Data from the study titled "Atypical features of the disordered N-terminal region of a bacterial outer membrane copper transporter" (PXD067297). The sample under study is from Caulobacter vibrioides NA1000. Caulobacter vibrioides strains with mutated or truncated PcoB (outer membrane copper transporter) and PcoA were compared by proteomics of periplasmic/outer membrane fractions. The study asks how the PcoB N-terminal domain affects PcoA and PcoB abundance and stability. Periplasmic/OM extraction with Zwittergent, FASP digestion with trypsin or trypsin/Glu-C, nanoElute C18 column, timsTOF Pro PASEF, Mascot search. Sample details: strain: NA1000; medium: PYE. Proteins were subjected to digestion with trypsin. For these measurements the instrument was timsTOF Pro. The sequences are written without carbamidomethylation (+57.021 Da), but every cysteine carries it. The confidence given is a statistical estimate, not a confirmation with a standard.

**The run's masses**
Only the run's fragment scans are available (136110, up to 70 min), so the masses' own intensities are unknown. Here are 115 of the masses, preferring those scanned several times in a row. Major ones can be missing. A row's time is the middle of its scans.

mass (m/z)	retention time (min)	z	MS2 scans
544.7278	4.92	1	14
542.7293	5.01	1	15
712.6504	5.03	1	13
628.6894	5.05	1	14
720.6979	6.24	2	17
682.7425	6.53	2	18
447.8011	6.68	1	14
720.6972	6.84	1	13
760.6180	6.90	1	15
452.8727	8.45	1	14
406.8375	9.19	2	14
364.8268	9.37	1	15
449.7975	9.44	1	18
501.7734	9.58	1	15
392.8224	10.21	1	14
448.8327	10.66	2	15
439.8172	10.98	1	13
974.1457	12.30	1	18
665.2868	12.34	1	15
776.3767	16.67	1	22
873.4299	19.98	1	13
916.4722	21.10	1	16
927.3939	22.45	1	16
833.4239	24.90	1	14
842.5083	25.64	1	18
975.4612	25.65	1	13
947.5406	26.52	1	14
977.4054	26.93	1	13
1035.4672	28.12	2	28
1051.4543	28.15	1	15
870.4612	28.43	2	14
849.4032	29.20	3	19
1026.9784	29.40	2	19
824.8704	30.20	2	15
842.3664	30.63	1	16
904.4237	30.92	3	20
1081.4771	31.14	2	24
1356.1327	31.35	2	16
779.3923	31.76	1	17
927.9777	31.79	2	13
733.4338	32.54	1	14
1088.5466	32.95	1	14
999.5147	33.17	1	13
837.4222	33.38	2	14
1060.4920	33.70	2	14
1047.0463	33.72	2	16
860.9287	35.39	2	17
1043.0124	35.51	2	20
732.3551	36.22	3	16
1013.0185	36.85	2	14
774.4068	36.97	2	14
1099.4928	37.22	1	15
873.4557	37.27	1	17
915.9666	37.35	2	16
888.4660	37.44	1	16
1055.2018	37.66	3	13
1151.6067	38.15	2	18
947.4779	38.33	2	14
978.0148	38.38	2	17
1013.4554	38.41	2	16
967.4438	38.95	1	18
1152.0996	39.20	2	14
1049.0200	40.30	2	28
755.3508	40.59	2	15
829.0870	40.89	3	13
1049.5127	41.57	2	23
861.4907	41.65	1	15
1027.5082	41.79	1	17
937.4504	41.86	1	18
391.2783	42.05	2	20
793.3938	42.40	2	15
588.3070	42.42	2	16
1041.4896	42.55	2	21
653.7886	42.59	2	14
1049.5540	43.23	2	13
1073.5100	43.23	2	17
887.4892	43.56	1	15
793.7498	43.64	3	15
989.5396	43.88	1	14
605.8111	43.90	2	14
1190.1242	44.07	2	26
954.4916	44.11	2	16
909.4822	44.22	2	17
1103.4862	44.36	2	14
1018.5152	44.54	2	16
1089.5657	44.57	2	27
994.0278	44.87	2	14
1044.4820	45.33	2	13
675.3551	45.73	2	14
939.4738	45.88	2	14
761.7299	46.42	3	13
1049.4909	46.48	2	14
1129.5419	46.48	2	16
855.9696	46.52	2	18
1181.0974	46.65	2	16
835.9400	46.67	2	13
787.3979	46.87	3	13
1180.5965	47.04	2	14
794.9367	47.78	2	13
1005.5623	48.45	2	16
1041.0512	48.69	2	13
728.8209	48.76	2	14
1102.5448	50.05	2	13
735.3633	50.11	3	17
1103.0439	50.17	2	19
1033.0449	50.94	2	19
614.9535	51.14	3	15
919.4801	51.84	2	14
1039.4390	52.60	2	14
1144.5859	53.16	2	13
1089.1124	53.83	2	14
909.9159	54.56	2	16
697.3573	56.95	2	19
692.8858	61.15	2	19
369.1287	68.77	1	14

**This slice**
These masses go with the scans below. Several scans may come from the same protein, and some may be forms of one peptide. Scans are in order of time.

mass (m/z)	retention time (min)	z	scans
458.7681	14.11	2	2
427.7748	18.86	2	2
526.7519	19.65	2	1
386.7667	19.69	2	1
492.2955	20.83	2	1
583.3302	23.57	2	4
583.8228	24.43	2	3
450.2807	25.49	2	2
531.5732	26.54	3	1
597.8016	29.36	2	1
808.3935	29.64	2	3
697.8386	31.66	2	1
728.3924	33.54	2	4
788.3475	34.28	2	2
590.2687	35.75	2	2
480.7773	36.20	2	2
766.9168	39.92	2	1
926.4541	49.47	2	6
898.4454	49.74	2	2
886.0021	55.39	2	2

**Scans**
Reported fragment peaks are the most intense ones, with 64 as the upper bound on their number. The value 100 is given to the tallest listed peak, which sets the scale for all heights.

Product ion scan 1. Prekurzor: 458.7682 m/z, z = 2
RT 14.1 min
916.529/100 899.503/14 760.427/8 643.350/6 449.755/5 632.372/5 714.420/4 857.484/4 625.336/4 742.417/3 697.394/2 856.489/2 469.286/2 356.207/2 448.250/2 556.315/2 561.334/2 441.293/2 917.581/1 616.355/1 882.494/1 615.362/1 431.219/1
Hits: {"RQAISSVR": 0.99}
Source protein: Large ribosomal subunit protein bL17 (rplQ, B8H4G0)
Annotation: 431.219 (y4-NH3) | 441.293 (a4) | 448.250 (y4) | 469.286 (b4) | 556.315 (b5) | 561.334 (y5) | 625.336 (b6-H2O) | 632.372 (y6) | 643.350 (b6) | 714.420 (a7) | 742.417 (b7) | 760.427 (y7) | 916.529 (precursor)

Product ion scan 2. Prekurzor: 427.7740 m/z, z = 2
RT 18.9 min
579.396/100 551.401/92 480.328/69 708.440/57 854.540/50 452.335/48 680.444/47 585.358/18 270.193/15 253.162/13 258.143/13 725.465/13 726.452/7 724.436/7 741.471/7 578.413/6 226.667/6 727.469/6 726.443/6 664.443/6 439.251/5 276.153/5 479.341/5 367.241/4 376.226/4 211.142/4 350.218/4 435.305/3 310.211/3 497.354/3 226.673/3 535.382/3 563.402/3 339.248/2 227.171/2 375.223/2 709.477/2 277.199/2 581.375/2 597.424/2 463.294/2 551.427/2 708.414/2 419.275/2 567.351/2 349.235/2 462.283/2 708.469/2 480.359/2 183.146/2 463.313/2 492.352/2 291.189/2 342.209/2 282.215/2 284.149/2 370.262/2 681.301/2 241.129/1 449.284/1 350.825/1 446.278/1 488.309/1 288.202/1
Hits: {"LRPIVEK": 0.99}
Source protein: Large ribosomal subunit protein bL17 (rplQ, B8H4G0)
Annotation: 211.142 (int(PI)) | 253.162 (b2-NH3) | 258.143 (y2-H2O) | 270.193 (b2) | 276.153 (y2) | 310.211 (int(PIV)) | 339.248 (a3) | 349.235 (b3-H2O) | 350.218 (b3-NH3) | 367.241 (b3) | 375.223 (y3) | 439.251 (int(PIVE)) | 452.335 (a4) | 463.294 (b4-NH3) | 480.328 (b4) | 488.309 (y4) | 551.401 (a5) | 567.351 (y5-H2O) | 579.396 (b5) | 585.358 (y5) | 680.444 (a6) | 708.440 (b6) | 724.436 (y6-NH3) | 741.471 (y6) | 854.540 (precursor)

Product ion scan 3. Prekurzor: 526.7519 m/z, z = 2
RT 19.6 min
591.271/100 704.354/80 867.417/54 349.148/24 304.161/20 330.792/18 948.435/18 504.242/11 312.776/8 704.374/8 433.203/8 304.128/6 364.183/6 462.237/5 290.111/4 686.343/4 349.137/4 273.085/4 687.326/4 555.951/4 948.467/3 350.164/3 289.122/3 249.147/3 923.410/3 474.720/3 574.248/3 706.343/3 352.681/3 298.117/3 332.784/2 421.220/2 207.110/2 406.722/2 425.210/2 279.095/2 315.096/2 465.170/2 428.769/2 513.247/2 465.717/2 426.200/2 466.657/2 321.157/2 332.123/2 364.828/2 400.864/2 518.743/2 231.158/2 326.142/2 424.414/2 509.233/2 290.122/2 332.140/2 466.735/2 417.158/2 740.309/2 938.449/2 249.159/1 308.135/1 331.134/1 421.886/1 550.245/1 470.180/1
Hits: {"NAYLSAEER": 0.99}
Source protein: Pantothenate synthetase (panC, Q9A6C8)
Annotation: 304.161 (y2) | 321.157 (a3) | 332.123 (b3-NH3) | 349.148 (b3) | 352.681 (y6²⁺) | 364.183 (int(YLS)) | 417.158 (int(SAEE)) | 425.210 (y7-H2O²⁺) | 433.203 (y3) | 462.237 (b4) | 504.242 (y4) | 574.248 (y5-NH3) | 591.271 (y5) | 686.343 (y6-H2O) | 687.326 (y6-NH3) | 704.354 (y6) | 867.417 (y7) | 938.449 (y8)

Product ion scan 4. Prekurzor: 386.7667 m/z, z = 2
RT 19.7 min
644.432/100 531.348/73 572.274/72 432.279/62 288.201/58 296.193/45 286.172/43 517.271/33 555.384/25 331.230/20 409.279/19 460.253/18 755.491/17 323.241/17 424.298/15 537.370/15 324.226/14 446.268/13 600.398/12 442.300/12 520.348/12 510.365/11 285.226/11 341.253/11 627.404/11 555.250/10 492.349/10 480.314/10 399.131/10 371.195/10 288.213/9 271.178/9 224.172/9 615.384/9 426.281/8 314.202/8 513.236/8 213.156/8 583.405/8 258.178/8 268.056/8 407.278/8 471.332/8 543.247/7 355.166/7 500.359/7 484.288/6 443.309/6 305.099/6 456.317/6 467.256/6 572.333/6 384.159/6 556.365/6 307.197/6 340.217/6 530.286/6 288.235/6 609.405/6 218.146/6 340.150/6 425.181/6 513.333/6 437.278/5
Hits: {"KLVTLAK": 0.98}
Source protein: Large ribosomal subunit protein bL17 (rplQ, B8H4G0)
Annotation: 218.146 (y2) | 224.172 (b2-H2O) | 286.172 (int(TLA)) | 314.202 (y3-NH3) | 323.241 (b3-H2O) | 324.226 (b3-NH3) | 331.230 (y3) | 341.253 (b3) | 432.279 (y4) | 442.300 (b4) | 513.333 (y5-H2O) | 531.348 (y5) | 537.370 (b5-H2O) | 555.384 (b5) | 627.404 (y6-NH3) | 644.432 (y6)

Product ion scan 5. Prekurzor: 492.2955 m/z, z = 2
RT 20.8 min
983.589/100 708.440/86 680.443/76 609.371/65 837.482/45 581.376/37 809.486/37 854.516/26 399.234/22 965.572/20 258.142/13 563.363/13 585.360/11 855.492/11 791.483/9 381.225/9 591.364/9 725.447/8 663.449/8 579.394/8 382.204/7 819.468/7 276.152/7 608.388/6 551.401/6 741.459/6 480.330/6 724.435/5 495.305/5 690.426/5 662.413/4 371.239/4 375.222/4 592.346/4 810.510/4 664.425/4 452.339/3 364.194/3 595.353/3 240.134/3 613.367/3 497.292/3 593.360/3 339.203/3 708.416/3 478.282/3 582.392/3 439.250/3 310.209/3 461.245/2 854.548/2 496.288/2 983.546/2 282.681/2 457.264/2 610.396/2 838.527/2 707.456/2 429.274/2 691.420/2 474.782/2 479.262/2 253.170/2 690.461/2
Compared with scan 2, the neutral mass is about 129.04 Da heavier. The peaks in common include that scan's y2, y3, y5 and y6. Moved by the same mass: that scan's b2 to 399.234 (b3 here), b3 to 496.288 (b4 here), b4 to 609.371 (b5 here), b5 to 708.440 (b6 here), b6 to 837.482 (b7 here).
Hits: {"ELRPIVEK": 0.99}
Source protein: Large ribosomal subunit protein bL17 (rplQ, B8H4G0)
Annotation: 240.134 (b4-NH3²⁺) | 258.142 (y2-H2O) | 276.152 (y2) | 371.239 (y6²⁺) | 375.222 (y3) | 381.225 (b3-H2O) | 382.204 (b3-NH3) | 399.234 (b3) | 478.282 (b4-H2O) | 479.262 (b4-NH3) | 480.330 (int(LRPI)) | 496.288 (b4) | 581.376 (a5) | 585.360 (y5) | 591.364 (b5-H2O) | 592.346 (b5-NH3) | 609.371 (b5) | 680.443 (a6) | 690.426 (b6-H2O) | 691.420 (b6-NH3) | 708.440 (b6) | 724.435 (y6-NH3) | 741.459 (y6) | 809.486 (a7) | 819.468 (b7-H2O) | 837.482 (b7) | 854.548 (y7) | 983.589 (precursor)

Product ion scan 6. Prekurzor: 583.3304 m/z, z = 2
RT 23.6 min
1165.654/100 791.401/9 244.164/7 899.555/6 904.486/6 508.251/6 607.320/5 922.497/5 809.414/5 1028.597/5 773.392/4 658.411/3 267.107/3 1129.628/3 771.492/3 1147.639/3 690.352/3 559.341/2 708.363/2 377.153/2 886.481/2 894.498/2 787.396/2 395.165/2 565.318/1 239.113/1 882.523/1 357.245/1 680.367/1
Hits: {"HEQIVTTLPK": 0.99}
Source protein: Large ribosomal subunit protein bL17 (rplQ, B8H4G0)
Annotation: 239.113 (a2) | 244.164 (y2) | 267.107 (b2) | 357.245 (y3) | 377.153 (b3-H2O) | 395.165 (b3) | 508.251 (b4) | 559.341 (y5) | 607.320 (b5) | 658.411 (y6) | 680.367 (a6) | 690.352 (b6-H2O) | 708.363 (b6) | 771.492 (y7) | 791.401 (b7-H2O) | 809.414 (b7) | 882.523 (y8-NH3) | 894.498 (a8) | 899.555 (y8) | 904.486 (b8-H2O) | 922.497 (b8) | 1028.597 (y9) | 1165.654 (precursor)

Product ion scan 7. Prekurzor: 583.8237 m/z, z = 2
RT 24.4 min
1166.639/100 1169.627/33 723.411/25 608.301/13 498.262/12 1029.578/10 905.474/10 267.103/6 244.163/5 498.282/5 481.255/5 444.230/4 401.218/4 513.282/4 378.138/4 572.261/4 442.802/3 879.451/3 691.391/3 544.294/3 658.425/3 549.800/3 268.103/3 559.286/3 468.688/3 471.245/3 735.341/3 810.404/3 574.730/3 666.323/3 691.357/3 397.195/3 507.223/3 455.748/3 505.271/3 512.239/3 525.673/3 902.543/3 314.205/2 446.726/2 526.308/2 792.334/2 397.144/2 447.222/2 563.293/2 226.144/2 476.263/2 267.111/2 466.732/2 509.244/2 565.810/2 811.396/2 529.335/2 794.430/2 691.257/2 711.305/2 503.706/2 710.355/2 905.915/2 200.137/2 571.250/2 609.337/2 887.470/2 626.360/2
Relative to scan 6, the neutral mass is about 0.99 Da heavier. Shared peaks include that scan's b2, y2 and y6. Moved by the same mass: scan 6's b4 to 509.244, b5 to 608.301, b7 to 810.404, y9 to 1029.578.
Hits: {"HEQ(+0.98)IVTTLPK": 0.98}
Source protein: Large ribosomal subunit protein bL17 (rplQ, B8H4G0)
Annotation: 244.163 (y2) | 267.111 (b2) | 378.138 (b3-H2O) | 397.195 (b7-NH3²⁺) | 509.244 (b4) | 608.301 (b5) | 658.425 (y6) | 691.357 (b6-H2O) | 810.404 (b7) | 905.474 (b8-H2O) | 1029.578 (y9)

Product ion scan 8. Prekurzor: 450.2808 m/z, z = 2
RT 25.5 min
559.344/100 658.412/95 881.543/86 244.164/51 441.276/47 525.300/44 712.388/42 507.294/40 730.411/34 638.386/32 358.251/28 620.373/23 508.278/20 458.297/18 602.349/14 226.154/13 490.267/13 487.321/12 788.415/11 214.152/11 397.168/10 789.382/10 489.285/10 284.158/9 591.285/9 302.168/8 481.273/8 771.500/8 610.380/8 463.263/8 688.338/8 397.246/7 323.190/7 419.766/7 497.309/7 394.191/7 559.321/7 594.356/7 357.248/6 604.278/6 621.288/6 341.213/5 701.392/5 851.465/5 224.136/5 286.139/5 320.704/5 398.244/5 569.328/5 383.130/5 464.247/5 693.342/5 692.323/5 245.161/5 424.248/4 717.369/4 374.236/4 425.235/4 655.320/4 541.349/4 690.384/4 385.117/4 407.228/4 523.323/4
Against scan 6, the neutral mass is about 266.10 Da lighter. Recurring here: scan 6's y2, y3, y5, y6 and y7. Shifted by that mass: that scan's b5 to 341.213 (b3 here).
Hits: {"QIVTTLPK": 0.99}
Source protein: Large ribosomal subunit protein bL17 (rplQ, B8H4G0)
Annotation: 214.152 (a2) | 224.136 (b2-H2O) | 226.154 (y2-H2O) | 244.164 (y2) | 284.158 (int(VTT-H2O)) | 302.168 (int(VTT)) | 320.704 (y6-H2O²⁺) | 341.213 (b3) | 357.248 (y3) | 424.248 (b4-H2O) | 425.235 (b4-NH3) | 441.276 (precursor-H2O²⁺) | 458.297 (y4) | 525.300 (b5-H2O) | 559.344 (y5) | 638.386 (b6-H2O) | 658.412 (y6) | 771.500 (y7)

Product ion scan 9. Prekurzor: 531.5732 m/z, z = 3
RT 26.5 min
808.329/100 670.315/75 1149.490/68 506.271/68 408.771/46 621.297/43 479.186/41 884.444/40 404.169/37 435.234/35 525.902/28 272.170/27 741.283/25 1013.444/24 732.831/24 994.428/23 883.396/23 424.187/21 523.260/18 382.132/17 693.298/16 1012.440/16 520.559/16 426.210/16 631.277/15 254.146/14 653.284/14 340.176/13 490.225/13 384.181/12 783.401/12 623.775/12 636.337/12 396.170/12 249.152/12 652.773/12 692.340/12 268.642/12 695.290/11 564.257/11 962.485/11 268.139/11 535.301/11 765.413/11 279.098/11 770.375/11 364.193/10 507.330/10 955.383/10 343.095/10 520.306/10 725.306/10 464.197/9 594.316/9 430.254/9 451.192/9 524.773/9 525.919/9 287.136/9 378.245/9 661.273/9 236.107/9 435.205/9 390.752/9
Hits: {"QFAPHEDFDAYPR": 0.99}
Source protein: Pantothenate synthetase (panC, Q9A6C8)
Annotation: 272.170 (y2) | 382.132 (int(HED)) | 404.169 (b7-H2O²⁺) | 426.210 (b4-H2O) | 435.234 (y3) | 479.186 (int(PHED)) | 506.271 (y4) | 525.902 (precursor-NH3³⁺) | 564.257 (b5-NH3) | 621.297 (y5) | 623.775 (y10²⁺) | 652.773 (b11-NH3²⁺) | 661.273 (b11²⁺) | 693.298 (b6-NH3) | 732.831 (y12²⁺) | 741.283 (int(PHEDFD)) | 808.329 (b7-NH3) | 883.396 (y7) | 955.383 (b8-NH3) | 994.428 (y8-H2O) | 1012.440 (y8) | 1149.490 (y9)

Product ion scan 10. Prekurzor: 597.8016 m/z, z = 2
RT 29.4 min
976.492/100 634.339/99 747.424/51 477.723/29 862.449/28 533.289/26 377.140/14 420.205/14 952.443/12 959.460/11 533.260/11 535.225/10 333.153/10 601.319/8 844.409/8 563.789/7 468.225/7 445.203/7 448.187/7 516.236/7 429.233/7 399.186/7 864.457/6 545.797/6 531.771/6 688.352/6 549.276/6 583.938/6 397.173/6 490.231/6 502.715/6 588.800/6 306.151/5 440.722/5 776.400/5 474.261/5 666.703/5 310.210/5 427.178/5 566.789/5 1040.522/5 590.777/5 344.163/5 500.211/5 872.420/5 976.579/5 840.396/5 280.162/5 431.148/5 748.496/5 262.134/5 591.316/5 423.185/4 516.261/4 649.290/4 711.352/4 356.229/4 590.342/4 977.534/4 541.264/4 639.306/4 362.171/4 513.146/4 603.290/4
Hits: {"AFNDITLSADK": 0.99}
Source protein: GAF domain-containing protein (CCNA_02362, A0A0H3CA94)
Annotation: 333.153 (b3) | 420.205 (y4) | 431.148 (b4-NH3) | 448.187 (b4) | 490.231 (int(FNDI)) | 516.261 (y5-NH3) | 533.289 (y5) | 588.800 (precursor-H2O²⁺) | 634.339 (y6) | 747.424 (y7) | 844.409 (b8-H2O) | 862.449 (y8) | 959.460 (y9-NH3) | 976.492 (y9)

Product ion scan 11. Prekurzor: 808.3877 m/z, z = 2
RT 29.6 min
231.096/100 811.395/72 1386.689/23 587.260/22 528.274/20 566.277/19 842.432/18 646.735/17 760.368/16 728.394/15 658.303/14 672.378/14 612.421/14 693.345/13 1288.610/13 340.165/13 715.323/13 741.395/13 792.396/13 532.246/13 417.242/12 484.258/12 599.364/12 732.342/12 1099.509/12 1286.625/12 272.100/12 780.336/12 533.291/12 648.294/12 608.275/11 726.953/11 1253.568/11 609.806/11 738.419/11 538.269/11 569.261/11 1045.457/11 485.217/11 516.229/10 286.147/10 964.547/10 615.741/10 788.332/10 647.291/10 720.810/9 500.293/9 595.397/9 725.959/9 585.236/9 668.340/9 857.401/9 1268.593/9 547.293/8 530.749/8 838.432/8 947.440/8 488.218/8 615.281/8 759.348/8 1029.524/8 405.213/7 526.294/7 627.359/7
Hits: {"GVCGAAAATGQTQLVPD": 0.90}
Source protein: GAF domain-containing protein (CCNA_02362, A0A0H3CA94)
Annotation: 231.096 (y2) | 516.229 (b6) | 587.260 (b7) | 658.303 (b8) | 759.348 (b9) | 1029.524 (y10) | 1045.457 (b12) | 1268.593 (b14-H2O) | 1286.625 (b14)

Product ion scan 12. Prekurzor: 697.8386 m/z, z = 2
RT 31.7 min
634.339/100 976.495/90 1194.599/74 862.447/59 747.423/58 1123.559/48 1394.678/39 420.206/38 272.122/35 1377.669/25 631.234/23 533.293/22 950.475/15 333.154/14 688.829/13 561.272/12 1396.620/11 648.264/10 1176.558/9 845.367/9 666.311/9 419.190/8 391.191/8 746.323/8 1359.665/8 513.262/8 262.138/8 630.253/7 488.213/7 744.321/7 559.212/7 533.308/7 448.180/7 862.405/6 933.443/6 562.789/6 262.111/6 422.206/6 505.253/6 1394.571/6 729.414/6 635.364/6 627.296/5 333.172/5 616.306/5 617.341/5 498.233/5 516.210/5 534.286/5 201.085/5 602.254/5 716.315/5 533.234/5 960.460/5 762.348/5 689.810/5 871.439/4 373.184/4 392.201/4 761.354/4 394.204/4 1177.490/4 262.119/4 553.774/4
Compared with scan 10, this peptide measures about 200.07 Da heavier. Recurring here: scan 10's y4, y5, y6, y7, y8 and y9. Shifted by that mass: that scan's b3 to 533.234 (b5 here), b4 to 648.264 (b6 here).
Hits: {"AEAFNDITLSADK": 0.99}
Source protein: GAF domain-containing protein (CCNA_02362, A0A0H3CA94)
Annotation: 201.085 (b2) | 262.119 (int(FN)) | 262.138 (y2) | 272.122 (b3) | 333.154 (int(AFN)) | 333.172 (y3) | 419.190 (b4) | 420.206 (y4) | 448.180 (int(AFND)) | 516.210 (b5-NH3) | 533.234 (b5) | 533.293 (y5) | 553.774 (y10-NH3²⁺) | 630.253 (b6-H2O) | 631.234 (b6-NH3) | 634.339 (y6) | 648.264 (b6) | 688.829 (precursor-H2O²⁺) | 729.414 (y7-H2O) | 744.321 (b7-NH3) | 747.423 (y7) | 761.354 (b7) | 845.367 (b8-NH3) | 862.405 (b8) | 862.447 (y8) | 976.495 (y9) | 1123.559 (y10) | 1194.599 (y11) | 1394.678 (precursor)

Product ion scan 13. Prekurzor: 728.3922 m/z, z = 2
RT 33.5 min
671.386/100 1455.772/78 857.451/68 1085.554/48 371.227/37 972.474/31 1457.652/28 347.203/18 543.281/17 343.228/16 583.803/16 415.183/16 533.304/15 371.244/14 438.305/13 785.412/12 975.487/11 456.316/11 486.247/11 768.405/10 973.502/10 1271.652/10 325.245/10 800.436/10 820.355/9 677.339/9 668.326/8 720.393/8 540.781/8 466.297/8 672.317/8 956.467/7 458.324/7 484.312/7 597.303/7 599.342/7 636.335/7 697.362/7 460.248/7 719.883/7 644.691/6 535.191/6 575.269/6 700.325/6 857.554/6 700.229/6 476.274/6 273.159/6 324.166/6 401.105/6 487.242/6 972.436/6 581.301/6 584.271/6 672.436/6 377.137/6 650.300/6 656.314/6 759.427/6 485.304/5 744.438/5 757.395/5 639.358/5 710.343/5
Hits: {"IASVLDGEPNLTAR": 0.99}
Source protein: GAF domain-containing protein (CCNA_02362, A0A0H3CA94)
Annotation: 347.203 (y3) | 371.227 (b4) | 415.183 (int(LDGE)) | 456.316 (a5) | 466.297 (b5-H2O) | 484.312 (b5) | 543.281 (y10²⁺) | 583.803 (y11-H2O²⁺) | 599.342 (b6) | 636.335 (y12²⁺) | 671.386 (y6) | 719.883 (precursor-NH3²⁺) | 785.412 (b8) | 800.436 (y7) | 857.451 (y8) | 972.474 (y9) | 1085.554 (y10) | 1271.652 (y12) | 1455.772 (precursor)

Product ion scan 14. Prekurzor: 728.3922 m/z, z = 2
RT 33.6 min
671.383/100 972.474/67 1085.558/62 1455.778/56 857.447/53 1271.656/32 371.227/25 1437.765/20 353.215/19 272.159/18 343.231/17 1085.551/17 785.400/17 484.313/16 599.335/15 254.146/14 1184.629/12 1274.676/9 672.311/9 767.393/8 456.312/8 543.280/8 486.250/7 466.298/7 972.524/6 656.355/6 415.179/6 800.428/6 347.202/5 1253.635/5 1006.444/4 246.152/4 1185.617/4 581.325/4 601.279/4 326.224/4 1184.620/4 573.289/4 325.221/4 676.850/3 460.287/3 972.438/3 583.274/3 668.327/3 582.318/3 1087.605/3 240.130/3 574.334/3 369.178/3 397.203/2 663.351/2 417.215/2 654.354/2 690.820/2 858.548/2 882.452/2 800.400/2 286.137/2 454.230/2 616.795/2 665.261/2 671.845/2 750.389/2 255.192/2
The same precursor as scan 13 and at about the same time. The peaks in common include scan 13's y3, y6, y7, y8, y9, y10, y10²⁺ and y12.
Hits: {"IASVLDGEPNLTAR": 0.99}
Source protein: GAF domain-containing protein (CCNA_02362, A0A0H3CA94)
Annotation: 246.152 (y2) | 254.146 (b3-H2O) | 272.159 (b3) | 286.137 (int(LDG)) | 343.231 (a4) | 347.202 (y3) | 353.215 (b4-H2O) | 371.227 (b4) | 415.179 (int(LDGE)) | 454.230 (int(EPNL)) | 460.287 (y4) | 466.298 (b5-H2O) | 484.313 (b5) | 543.280 (y10²⁺) | 574.334 (y5) | 581.325 (b6-H2O) | 599.335 (b6) | 654.354 (y6-NH3) | 656.355 (b7) | 671.383 (y6) | 671.845 (y13²⁺) | 767.393 (b8-H2O) | 785.400 (b8) | 800.428 (y7) | 857.447 (y8) | 882.452 (b9) | 972.474 (y9) | 1085.558 (y10) | 1184.629 (y11) | 1253.635 (y12-H2O) | 1271.656 (y12) | 1455.778 (precursor)

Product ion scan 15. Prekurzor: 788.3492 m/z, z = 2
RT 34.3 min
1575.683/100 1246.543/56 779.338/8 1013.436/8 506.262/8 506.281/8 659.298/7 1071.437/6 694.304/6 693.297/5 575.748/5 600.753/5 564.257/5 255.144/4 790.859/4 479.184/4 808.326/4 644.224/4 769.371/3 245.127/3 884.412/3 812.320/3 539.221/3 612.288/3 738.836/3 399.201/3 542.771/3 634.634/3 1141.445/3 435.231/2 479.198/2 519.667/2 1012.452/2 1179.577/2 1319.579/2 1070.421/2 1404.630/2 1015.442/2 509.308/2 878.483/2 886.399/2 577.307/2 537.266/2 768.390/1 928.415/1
Relative to scan 9, this peptide measures about 17.01 Da lighter. Shared peaks include that scan's y3, y4 and y8.
Hits: {"(-17.03)-QFAPHEDFDAYPR": 0.99}
Source protein: Pantothenate synthetase (panC, Q9A6C8)
Annotation: 255.144 (y2-NH3) | 435.231 (y3) | 506.281 (y4) | 564.257 (b5) | 659.298 (y11²⁺) | 693.297 (b6) | 779.338 (precursor-H2O²⁺) | 808.326 (b7) | 1012.452 (y8) | 1070.421 (b9) | 1141.445 (b10) | 1246.543 (y10) | 1575.683 (precursor)

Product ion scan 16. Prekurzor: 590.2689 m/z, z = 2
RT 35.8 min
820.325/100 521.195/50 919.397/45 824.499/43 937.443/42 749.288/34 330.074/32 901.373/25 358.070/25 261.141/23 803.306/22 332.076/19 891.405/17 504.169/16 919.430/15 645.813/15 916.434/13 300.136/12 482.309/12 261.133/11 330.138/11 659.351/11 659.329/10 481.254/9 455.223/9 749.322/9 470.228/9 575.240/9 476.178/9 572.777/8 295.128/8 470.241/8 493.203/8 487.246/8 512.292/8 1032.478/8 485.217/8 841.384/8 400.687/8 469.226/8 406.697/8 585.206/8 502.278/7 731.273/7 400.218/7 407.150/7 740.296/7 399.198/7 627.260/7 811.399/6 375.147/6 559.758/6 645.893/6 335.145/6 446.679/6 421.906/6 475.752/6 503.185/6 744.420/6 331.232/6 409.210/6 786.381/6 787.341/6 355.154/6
Hits: {"YGDNAPMAVIE": 0.99}
Source protein: Large ribosomal subunit protein bL17 (rplQ, B8H4G0)
Annotation: 261.141 (y2) | 300.136 (int(APM)) | 493.203 (a5) | 503.185 (b5-H2O) | 504.169 (b5-NH3) | 521.195 (b5) | 731.273 (b7-H2O) | 749.288 (b7) | 803.306 (b8-NH3) | 820.325 (b8) | 901.373 (b9-H2O) | 919.397 (b9) | 1032.478 (b10)

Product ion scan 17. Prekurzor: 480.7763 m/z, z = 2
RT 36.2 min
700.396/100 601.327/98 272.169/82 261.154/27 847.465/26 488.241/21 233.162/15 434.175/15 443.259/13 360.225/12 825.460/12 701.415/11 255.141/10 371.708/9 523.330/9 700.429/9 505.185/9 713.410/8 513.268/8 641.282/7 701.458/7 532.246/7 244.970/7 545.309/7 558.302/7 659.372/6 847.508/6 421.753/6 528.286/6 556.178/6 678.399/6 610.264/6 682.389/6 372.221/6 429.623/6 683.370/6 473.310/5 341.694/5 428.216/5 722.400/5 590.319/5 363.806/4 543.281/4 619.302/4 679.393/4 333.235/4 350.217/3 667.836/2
Hits: {"LFVLTDPR": 0.99}
Source protein: Outer-membrane lipoproteins carrier protein (CCNA_03820, A0A0H3CEG1)
Annotation: 233.162 (a2) | 255.141 (y2-NH3) | 261.154 (b2) | 272.169 (y2) | 341.694 (y6-H2O²⁺) | 360.225 (b3) | 473.310 (b4) | 488.241 (y4) | 601.327 (y5) | 682.389 (y6-H2O) | 683.370 (y6-NH3) | 700.396 (y6) | 847.465 (y7)

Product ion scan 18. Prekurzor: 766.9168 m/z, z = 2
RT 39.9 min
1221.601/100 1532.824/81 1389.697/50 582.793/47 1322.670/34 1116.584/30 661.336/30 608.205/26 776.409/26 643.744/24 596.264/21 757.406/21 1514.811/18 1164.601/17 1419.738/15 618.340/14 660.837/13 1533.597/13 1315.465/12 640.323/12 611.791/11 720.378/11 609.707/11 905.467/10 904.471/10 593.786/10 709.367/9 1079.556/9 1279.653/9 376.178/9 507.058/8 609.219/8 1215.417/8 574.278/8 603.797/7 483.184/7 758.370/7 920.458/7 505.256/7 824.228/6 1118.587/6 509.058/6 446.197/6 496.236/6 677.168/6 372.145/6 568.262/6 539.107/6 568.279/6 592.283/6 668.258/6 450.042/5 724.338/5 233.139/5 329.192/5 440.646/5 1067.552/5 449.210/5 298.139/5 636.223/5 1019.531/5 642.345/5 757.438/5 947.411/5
Hits: {"LVVGPYQGTLGCLR": 0.99}
Source protein: GAF domain-containing protein (CCNA_02362, A0A0H3CA94)
Annotation: 505.256 (y4) | 574.278 (y10-NH3²⁺) | 582.793 (y10²⁺) | 618.340 (y5) | 660.837 (y12²⁺) | 757.438 (b7) | 776.409 (y7) | 904.471 (y8) | 905.467 (y8+i) | 1164.601 (y10) | 1221.601 (y11) | 1419.738 (y13) | 1532.824 (precursor)

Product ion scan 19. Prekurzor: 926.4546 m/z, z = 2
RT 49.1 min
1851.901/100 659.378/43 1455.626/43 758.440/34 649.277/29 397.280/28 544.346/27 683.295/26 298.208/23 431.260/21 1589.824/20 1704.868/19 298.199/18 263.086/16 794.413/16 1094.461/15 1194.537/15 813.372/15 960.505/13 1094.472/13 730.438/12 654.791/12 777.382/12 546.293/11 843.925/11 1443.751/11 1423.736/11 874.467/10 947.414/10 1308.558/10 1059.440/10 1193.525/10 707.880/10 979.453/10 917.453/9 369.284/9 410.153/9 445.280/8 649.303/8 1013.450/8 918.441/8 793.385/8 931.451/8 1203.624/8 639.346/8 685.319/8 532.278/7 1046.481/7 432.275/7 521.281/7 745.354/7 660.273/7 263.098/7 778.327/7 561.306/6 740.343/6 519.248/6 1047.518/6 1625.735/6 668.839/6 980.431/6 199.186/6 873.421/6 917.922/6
Hits: {"LIAVFDVDSDKPAAFDE": 0.99}
Source protein: GAF domain-containing protein (CCNA_02362, A0A0H3CA94)
Annotation: 263.086 (y2) | 298.208 (b3) | 369.284 (a4) | 397.280 (b4) | 410.153 (y3) | 544.346 (b5) | 649.277 (y6) | 654.791 (y12²⁺) | 659.378 (b6) | 758.440 (b7) | 777.382 (y7) | 813.372 (y15²⁺) | 843.925 (b16-H2O²⁺) | 917.453 (precursor-H2O²⁺) | 960.505 (b9) | 979.453 (y9) | 1094.461 (y10) | 1193.525 (y11) | 1203.624 (b11) | 1308.558 (y12) | 1455.626 (y13) | 1589.824 (b15) | 1625.735 (y15) | 1704.868 (b16) | 1851.901 (precursor)

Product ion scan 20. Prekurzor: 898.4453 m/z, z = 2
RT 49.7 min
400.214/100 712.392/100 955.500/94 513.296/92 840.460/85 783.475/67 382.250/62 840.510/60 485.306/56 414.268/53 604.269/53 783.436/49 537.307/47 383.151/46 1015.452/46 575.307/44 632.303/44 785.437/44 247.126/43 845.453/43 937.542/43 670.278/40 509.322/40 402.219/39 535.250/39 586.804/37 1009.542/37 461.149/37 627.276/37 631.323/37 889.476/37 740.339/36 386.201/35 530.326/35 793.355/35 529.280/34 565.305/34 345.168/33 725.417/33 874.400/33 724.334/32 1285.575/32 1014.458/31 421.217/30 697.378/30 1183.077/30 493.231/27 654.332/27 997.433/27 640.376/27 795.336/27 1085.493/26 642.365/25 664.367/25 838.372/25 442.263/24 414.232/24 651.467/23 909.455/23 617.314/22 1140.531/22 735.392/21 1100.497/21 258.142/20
Hits: {"SAVAALQAAGFGQVDYVE": 0.85}
Source protein: Pantothenate synthetase (panC, Q9A6C8)
Annotation: 247.126 (y2) | 258.142 (b3) | 400.214 (b5) | 485.306 (a6) | 513.296 (b6) | 712.392 (b8) | 783.436 (b9)

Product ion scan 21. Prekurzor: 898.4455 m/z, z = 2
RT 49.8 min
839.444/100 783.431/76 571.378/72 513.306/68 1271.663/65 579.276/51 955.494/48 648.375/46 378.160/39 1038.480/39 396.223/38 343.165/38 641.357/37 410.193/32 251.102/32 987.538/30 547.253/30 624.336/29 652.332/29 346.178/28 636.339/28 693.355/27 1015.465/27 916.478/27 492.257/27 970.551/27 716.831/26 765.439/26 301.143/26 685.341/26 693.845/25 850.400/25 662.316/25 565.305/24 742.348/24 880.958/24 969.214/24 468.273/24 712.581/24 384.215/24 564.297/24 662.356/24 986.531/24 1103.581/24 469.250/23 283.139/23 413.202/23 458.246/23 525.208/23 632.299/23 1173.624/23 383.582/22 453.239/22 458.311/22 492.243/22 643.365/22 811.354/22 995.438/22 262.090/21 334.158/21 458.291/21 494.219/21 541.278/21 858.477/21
Hits: {"SAVAALQAAGFGQVDYVE": 0.65}
Source protein: Pantothenate synthetase (panC, Q9A6C8), if the peptide is right
Annotation: 410.193 (y3) | 513.306 (b6) | 624.336 (b7-NH3) | 641.357 (b7) | 765.439 (b9-H2O) | 783.431 (b9) | 987.538 (b11) | 995.438 (y9-H2O) | 1271.663 (b14)

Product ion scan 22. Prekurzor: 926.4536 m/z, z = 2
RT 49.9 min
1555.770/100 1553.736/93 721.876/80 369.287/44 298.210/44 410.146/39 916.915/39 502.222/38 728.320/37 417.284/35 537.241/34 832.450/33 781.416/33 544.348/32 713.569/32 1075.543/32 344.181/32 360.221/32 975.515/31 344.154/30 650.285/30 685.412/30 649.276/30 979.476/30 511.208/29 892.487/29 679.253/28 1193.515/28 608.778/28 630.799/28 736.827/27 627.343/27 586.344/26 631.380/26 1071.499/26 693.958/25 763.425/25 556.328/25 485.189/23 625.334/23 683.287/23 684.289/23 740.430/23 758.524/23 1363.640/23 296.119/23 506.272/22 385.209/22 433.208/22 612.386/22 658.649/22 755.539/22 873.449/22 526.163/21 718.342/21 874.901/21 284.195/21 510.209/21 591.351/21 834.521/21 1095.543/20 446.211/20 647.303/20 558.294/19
The same precursor as scan 19. Recurring here: that scan's b3, b5, y3, y6 and y11.
Hits: {"LIAVFDVDSDKPAAFDE": 0.65}
Source protein: GAF domain-containing protein (CCNA_02362, A0A0H3CA94), if the peptide is right
Annotation: 298.210 (b3) | 410.146 (y3) | 544.348 (b5) | 649.276 (y6) | 721.876 (b14²⁺) | 728.320 (y13²⁺) | 740.430 (b7-H2O) | 873.449 (b8) | 1075.543 (b10) | 1193.515 (y11)

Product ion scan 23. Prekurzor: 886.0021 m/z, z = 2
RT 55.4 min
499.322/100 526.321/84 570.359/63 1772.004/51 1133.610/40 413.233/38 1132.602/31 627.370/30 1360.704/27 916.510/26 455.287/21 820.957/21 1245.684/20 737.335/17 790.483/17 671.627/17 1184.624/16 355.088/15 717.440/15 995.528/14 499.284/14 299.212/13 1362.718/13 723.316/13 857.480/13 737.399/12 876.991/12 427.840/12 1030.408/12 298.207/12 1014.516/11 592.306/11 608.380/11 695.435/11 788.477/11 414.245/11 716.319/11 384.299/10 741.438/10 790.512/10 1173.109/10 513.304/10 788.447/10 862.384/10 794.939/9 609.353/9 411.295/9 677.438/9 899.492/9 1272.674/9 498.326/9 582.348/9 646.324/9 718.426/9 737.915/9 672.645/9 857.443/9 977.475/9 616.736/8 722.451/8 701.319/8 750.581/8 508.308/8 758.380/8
Hits: {"LAIIDLTDQAFAPAIAK": 0.99}
Source protein: Sodium export permease protein (CCNA_03407, A0A0H3CBI4)
Annotation: 298.207 (b3) | 411.295 (b4) | 455.287 (int(IIDL)) | 498.326 (a5) | 499.322 (y5) | 508.308 (b5-H2O) | 526.321 (b5) | 570.359 (y6) | 717.440 (y7) | 722.451 (b7-H2O) | 737.399 (y14²⁺) | 788.477 (y8) | 820.957 (y16-NH3²⁺) | 876.991 (precursor-H2O²⁺) | 899.492 (y9-NH3) | 916.510 (y9) | 1014.516 (y10-NH3) | 1132.602 (y11) | 1133.610 (y11+i) | 1184.624 (b11-NH3) | 1245.684 (y12) | 1272.674 (b12) | 1360.704 (y13)

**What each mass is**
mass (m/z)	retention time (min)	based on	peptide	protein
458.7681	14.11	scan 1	RQAISSVR	rplQ
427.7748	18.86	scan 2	LRPIVEK	rplQ
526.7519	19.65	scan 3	NAYLSAEER	panC
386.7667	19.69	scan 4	KLVTLAK	rplQ
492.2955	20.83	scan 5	ELRPIVEK	rplQ
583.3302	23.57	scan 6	HEQIVTTLPK	rplQ
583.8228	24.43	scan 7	HEQ(+0.98)IVTTLPK	rplQ
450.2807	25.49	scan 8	QIVTTLPK	rplQ
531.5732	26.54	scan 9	QFAPHEDFDAYPR	panC
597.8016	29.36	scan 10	AFNDITLSADK	GAF domain-containing protein (A0A0H3CA94)
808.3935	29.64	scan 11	GVCGAAAATGQTQLVPD	GAF domain-containing protein (A0A0H3CA94)
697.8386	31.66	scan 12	AEAFNDITLSADK	GAF domain-containing protein (A0A0H3CA94)
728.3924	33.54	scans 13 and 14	IASVLDGEPNLTAR	GAF domain-containing protein (A0A0H3CA94)
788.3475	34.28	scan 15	(-17.03)-QFAPHEDFDAYPR	panC
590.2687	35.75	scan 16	YGDNAPMAVIE	rplQ
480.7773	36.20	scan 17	LFVLTDPR	Outer-membrane lipoproteins carrier protein (A0A0H3CEG1)
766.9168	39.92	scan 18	LVVGPYQGTLGCLR	GAF domain-containing protein (A0A0H3CA94)
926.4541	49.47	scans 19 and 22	LIAVFDVDSDKPAAFDE	GAF domain-containing protein (A0A0H3CA94)
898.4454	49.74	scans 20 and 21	SAVAALQAAGFGQVDYVE	panC
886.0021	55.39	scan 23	LAIIDLTDQAFAPAIAK	Sodium export permease protein (A0A0H3CBI4)

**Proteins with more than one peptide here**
- Scans 1, 2, 4, 5, 6, 7, 8 and 16: 7 peptides of Large ribosomal subunit protein bL17 (rplQ, B8H4G0). These scans cover residues 31-40, 43-56, 64-71 and 104-114 of its 137 residues.
- Scans 3, 9, 15 and 20: 3 peptides of Pantothenate synthetase (panC, Q9A6C8). These scans cover residues 64-76, 191-199 and 228-245 of its 285 residues. Scan 21 may belong here too.
- Scans 10, 11, 12, 13, 14, 18 and 19: 6 peptides of GAF domain-containing protein (CCNA_02362, A0A0H3CA94). These scans cover residues 2-14, 25-38, 69-82, 88-104 and 133-149 of its 164 residues. Scan 22 may belong here too.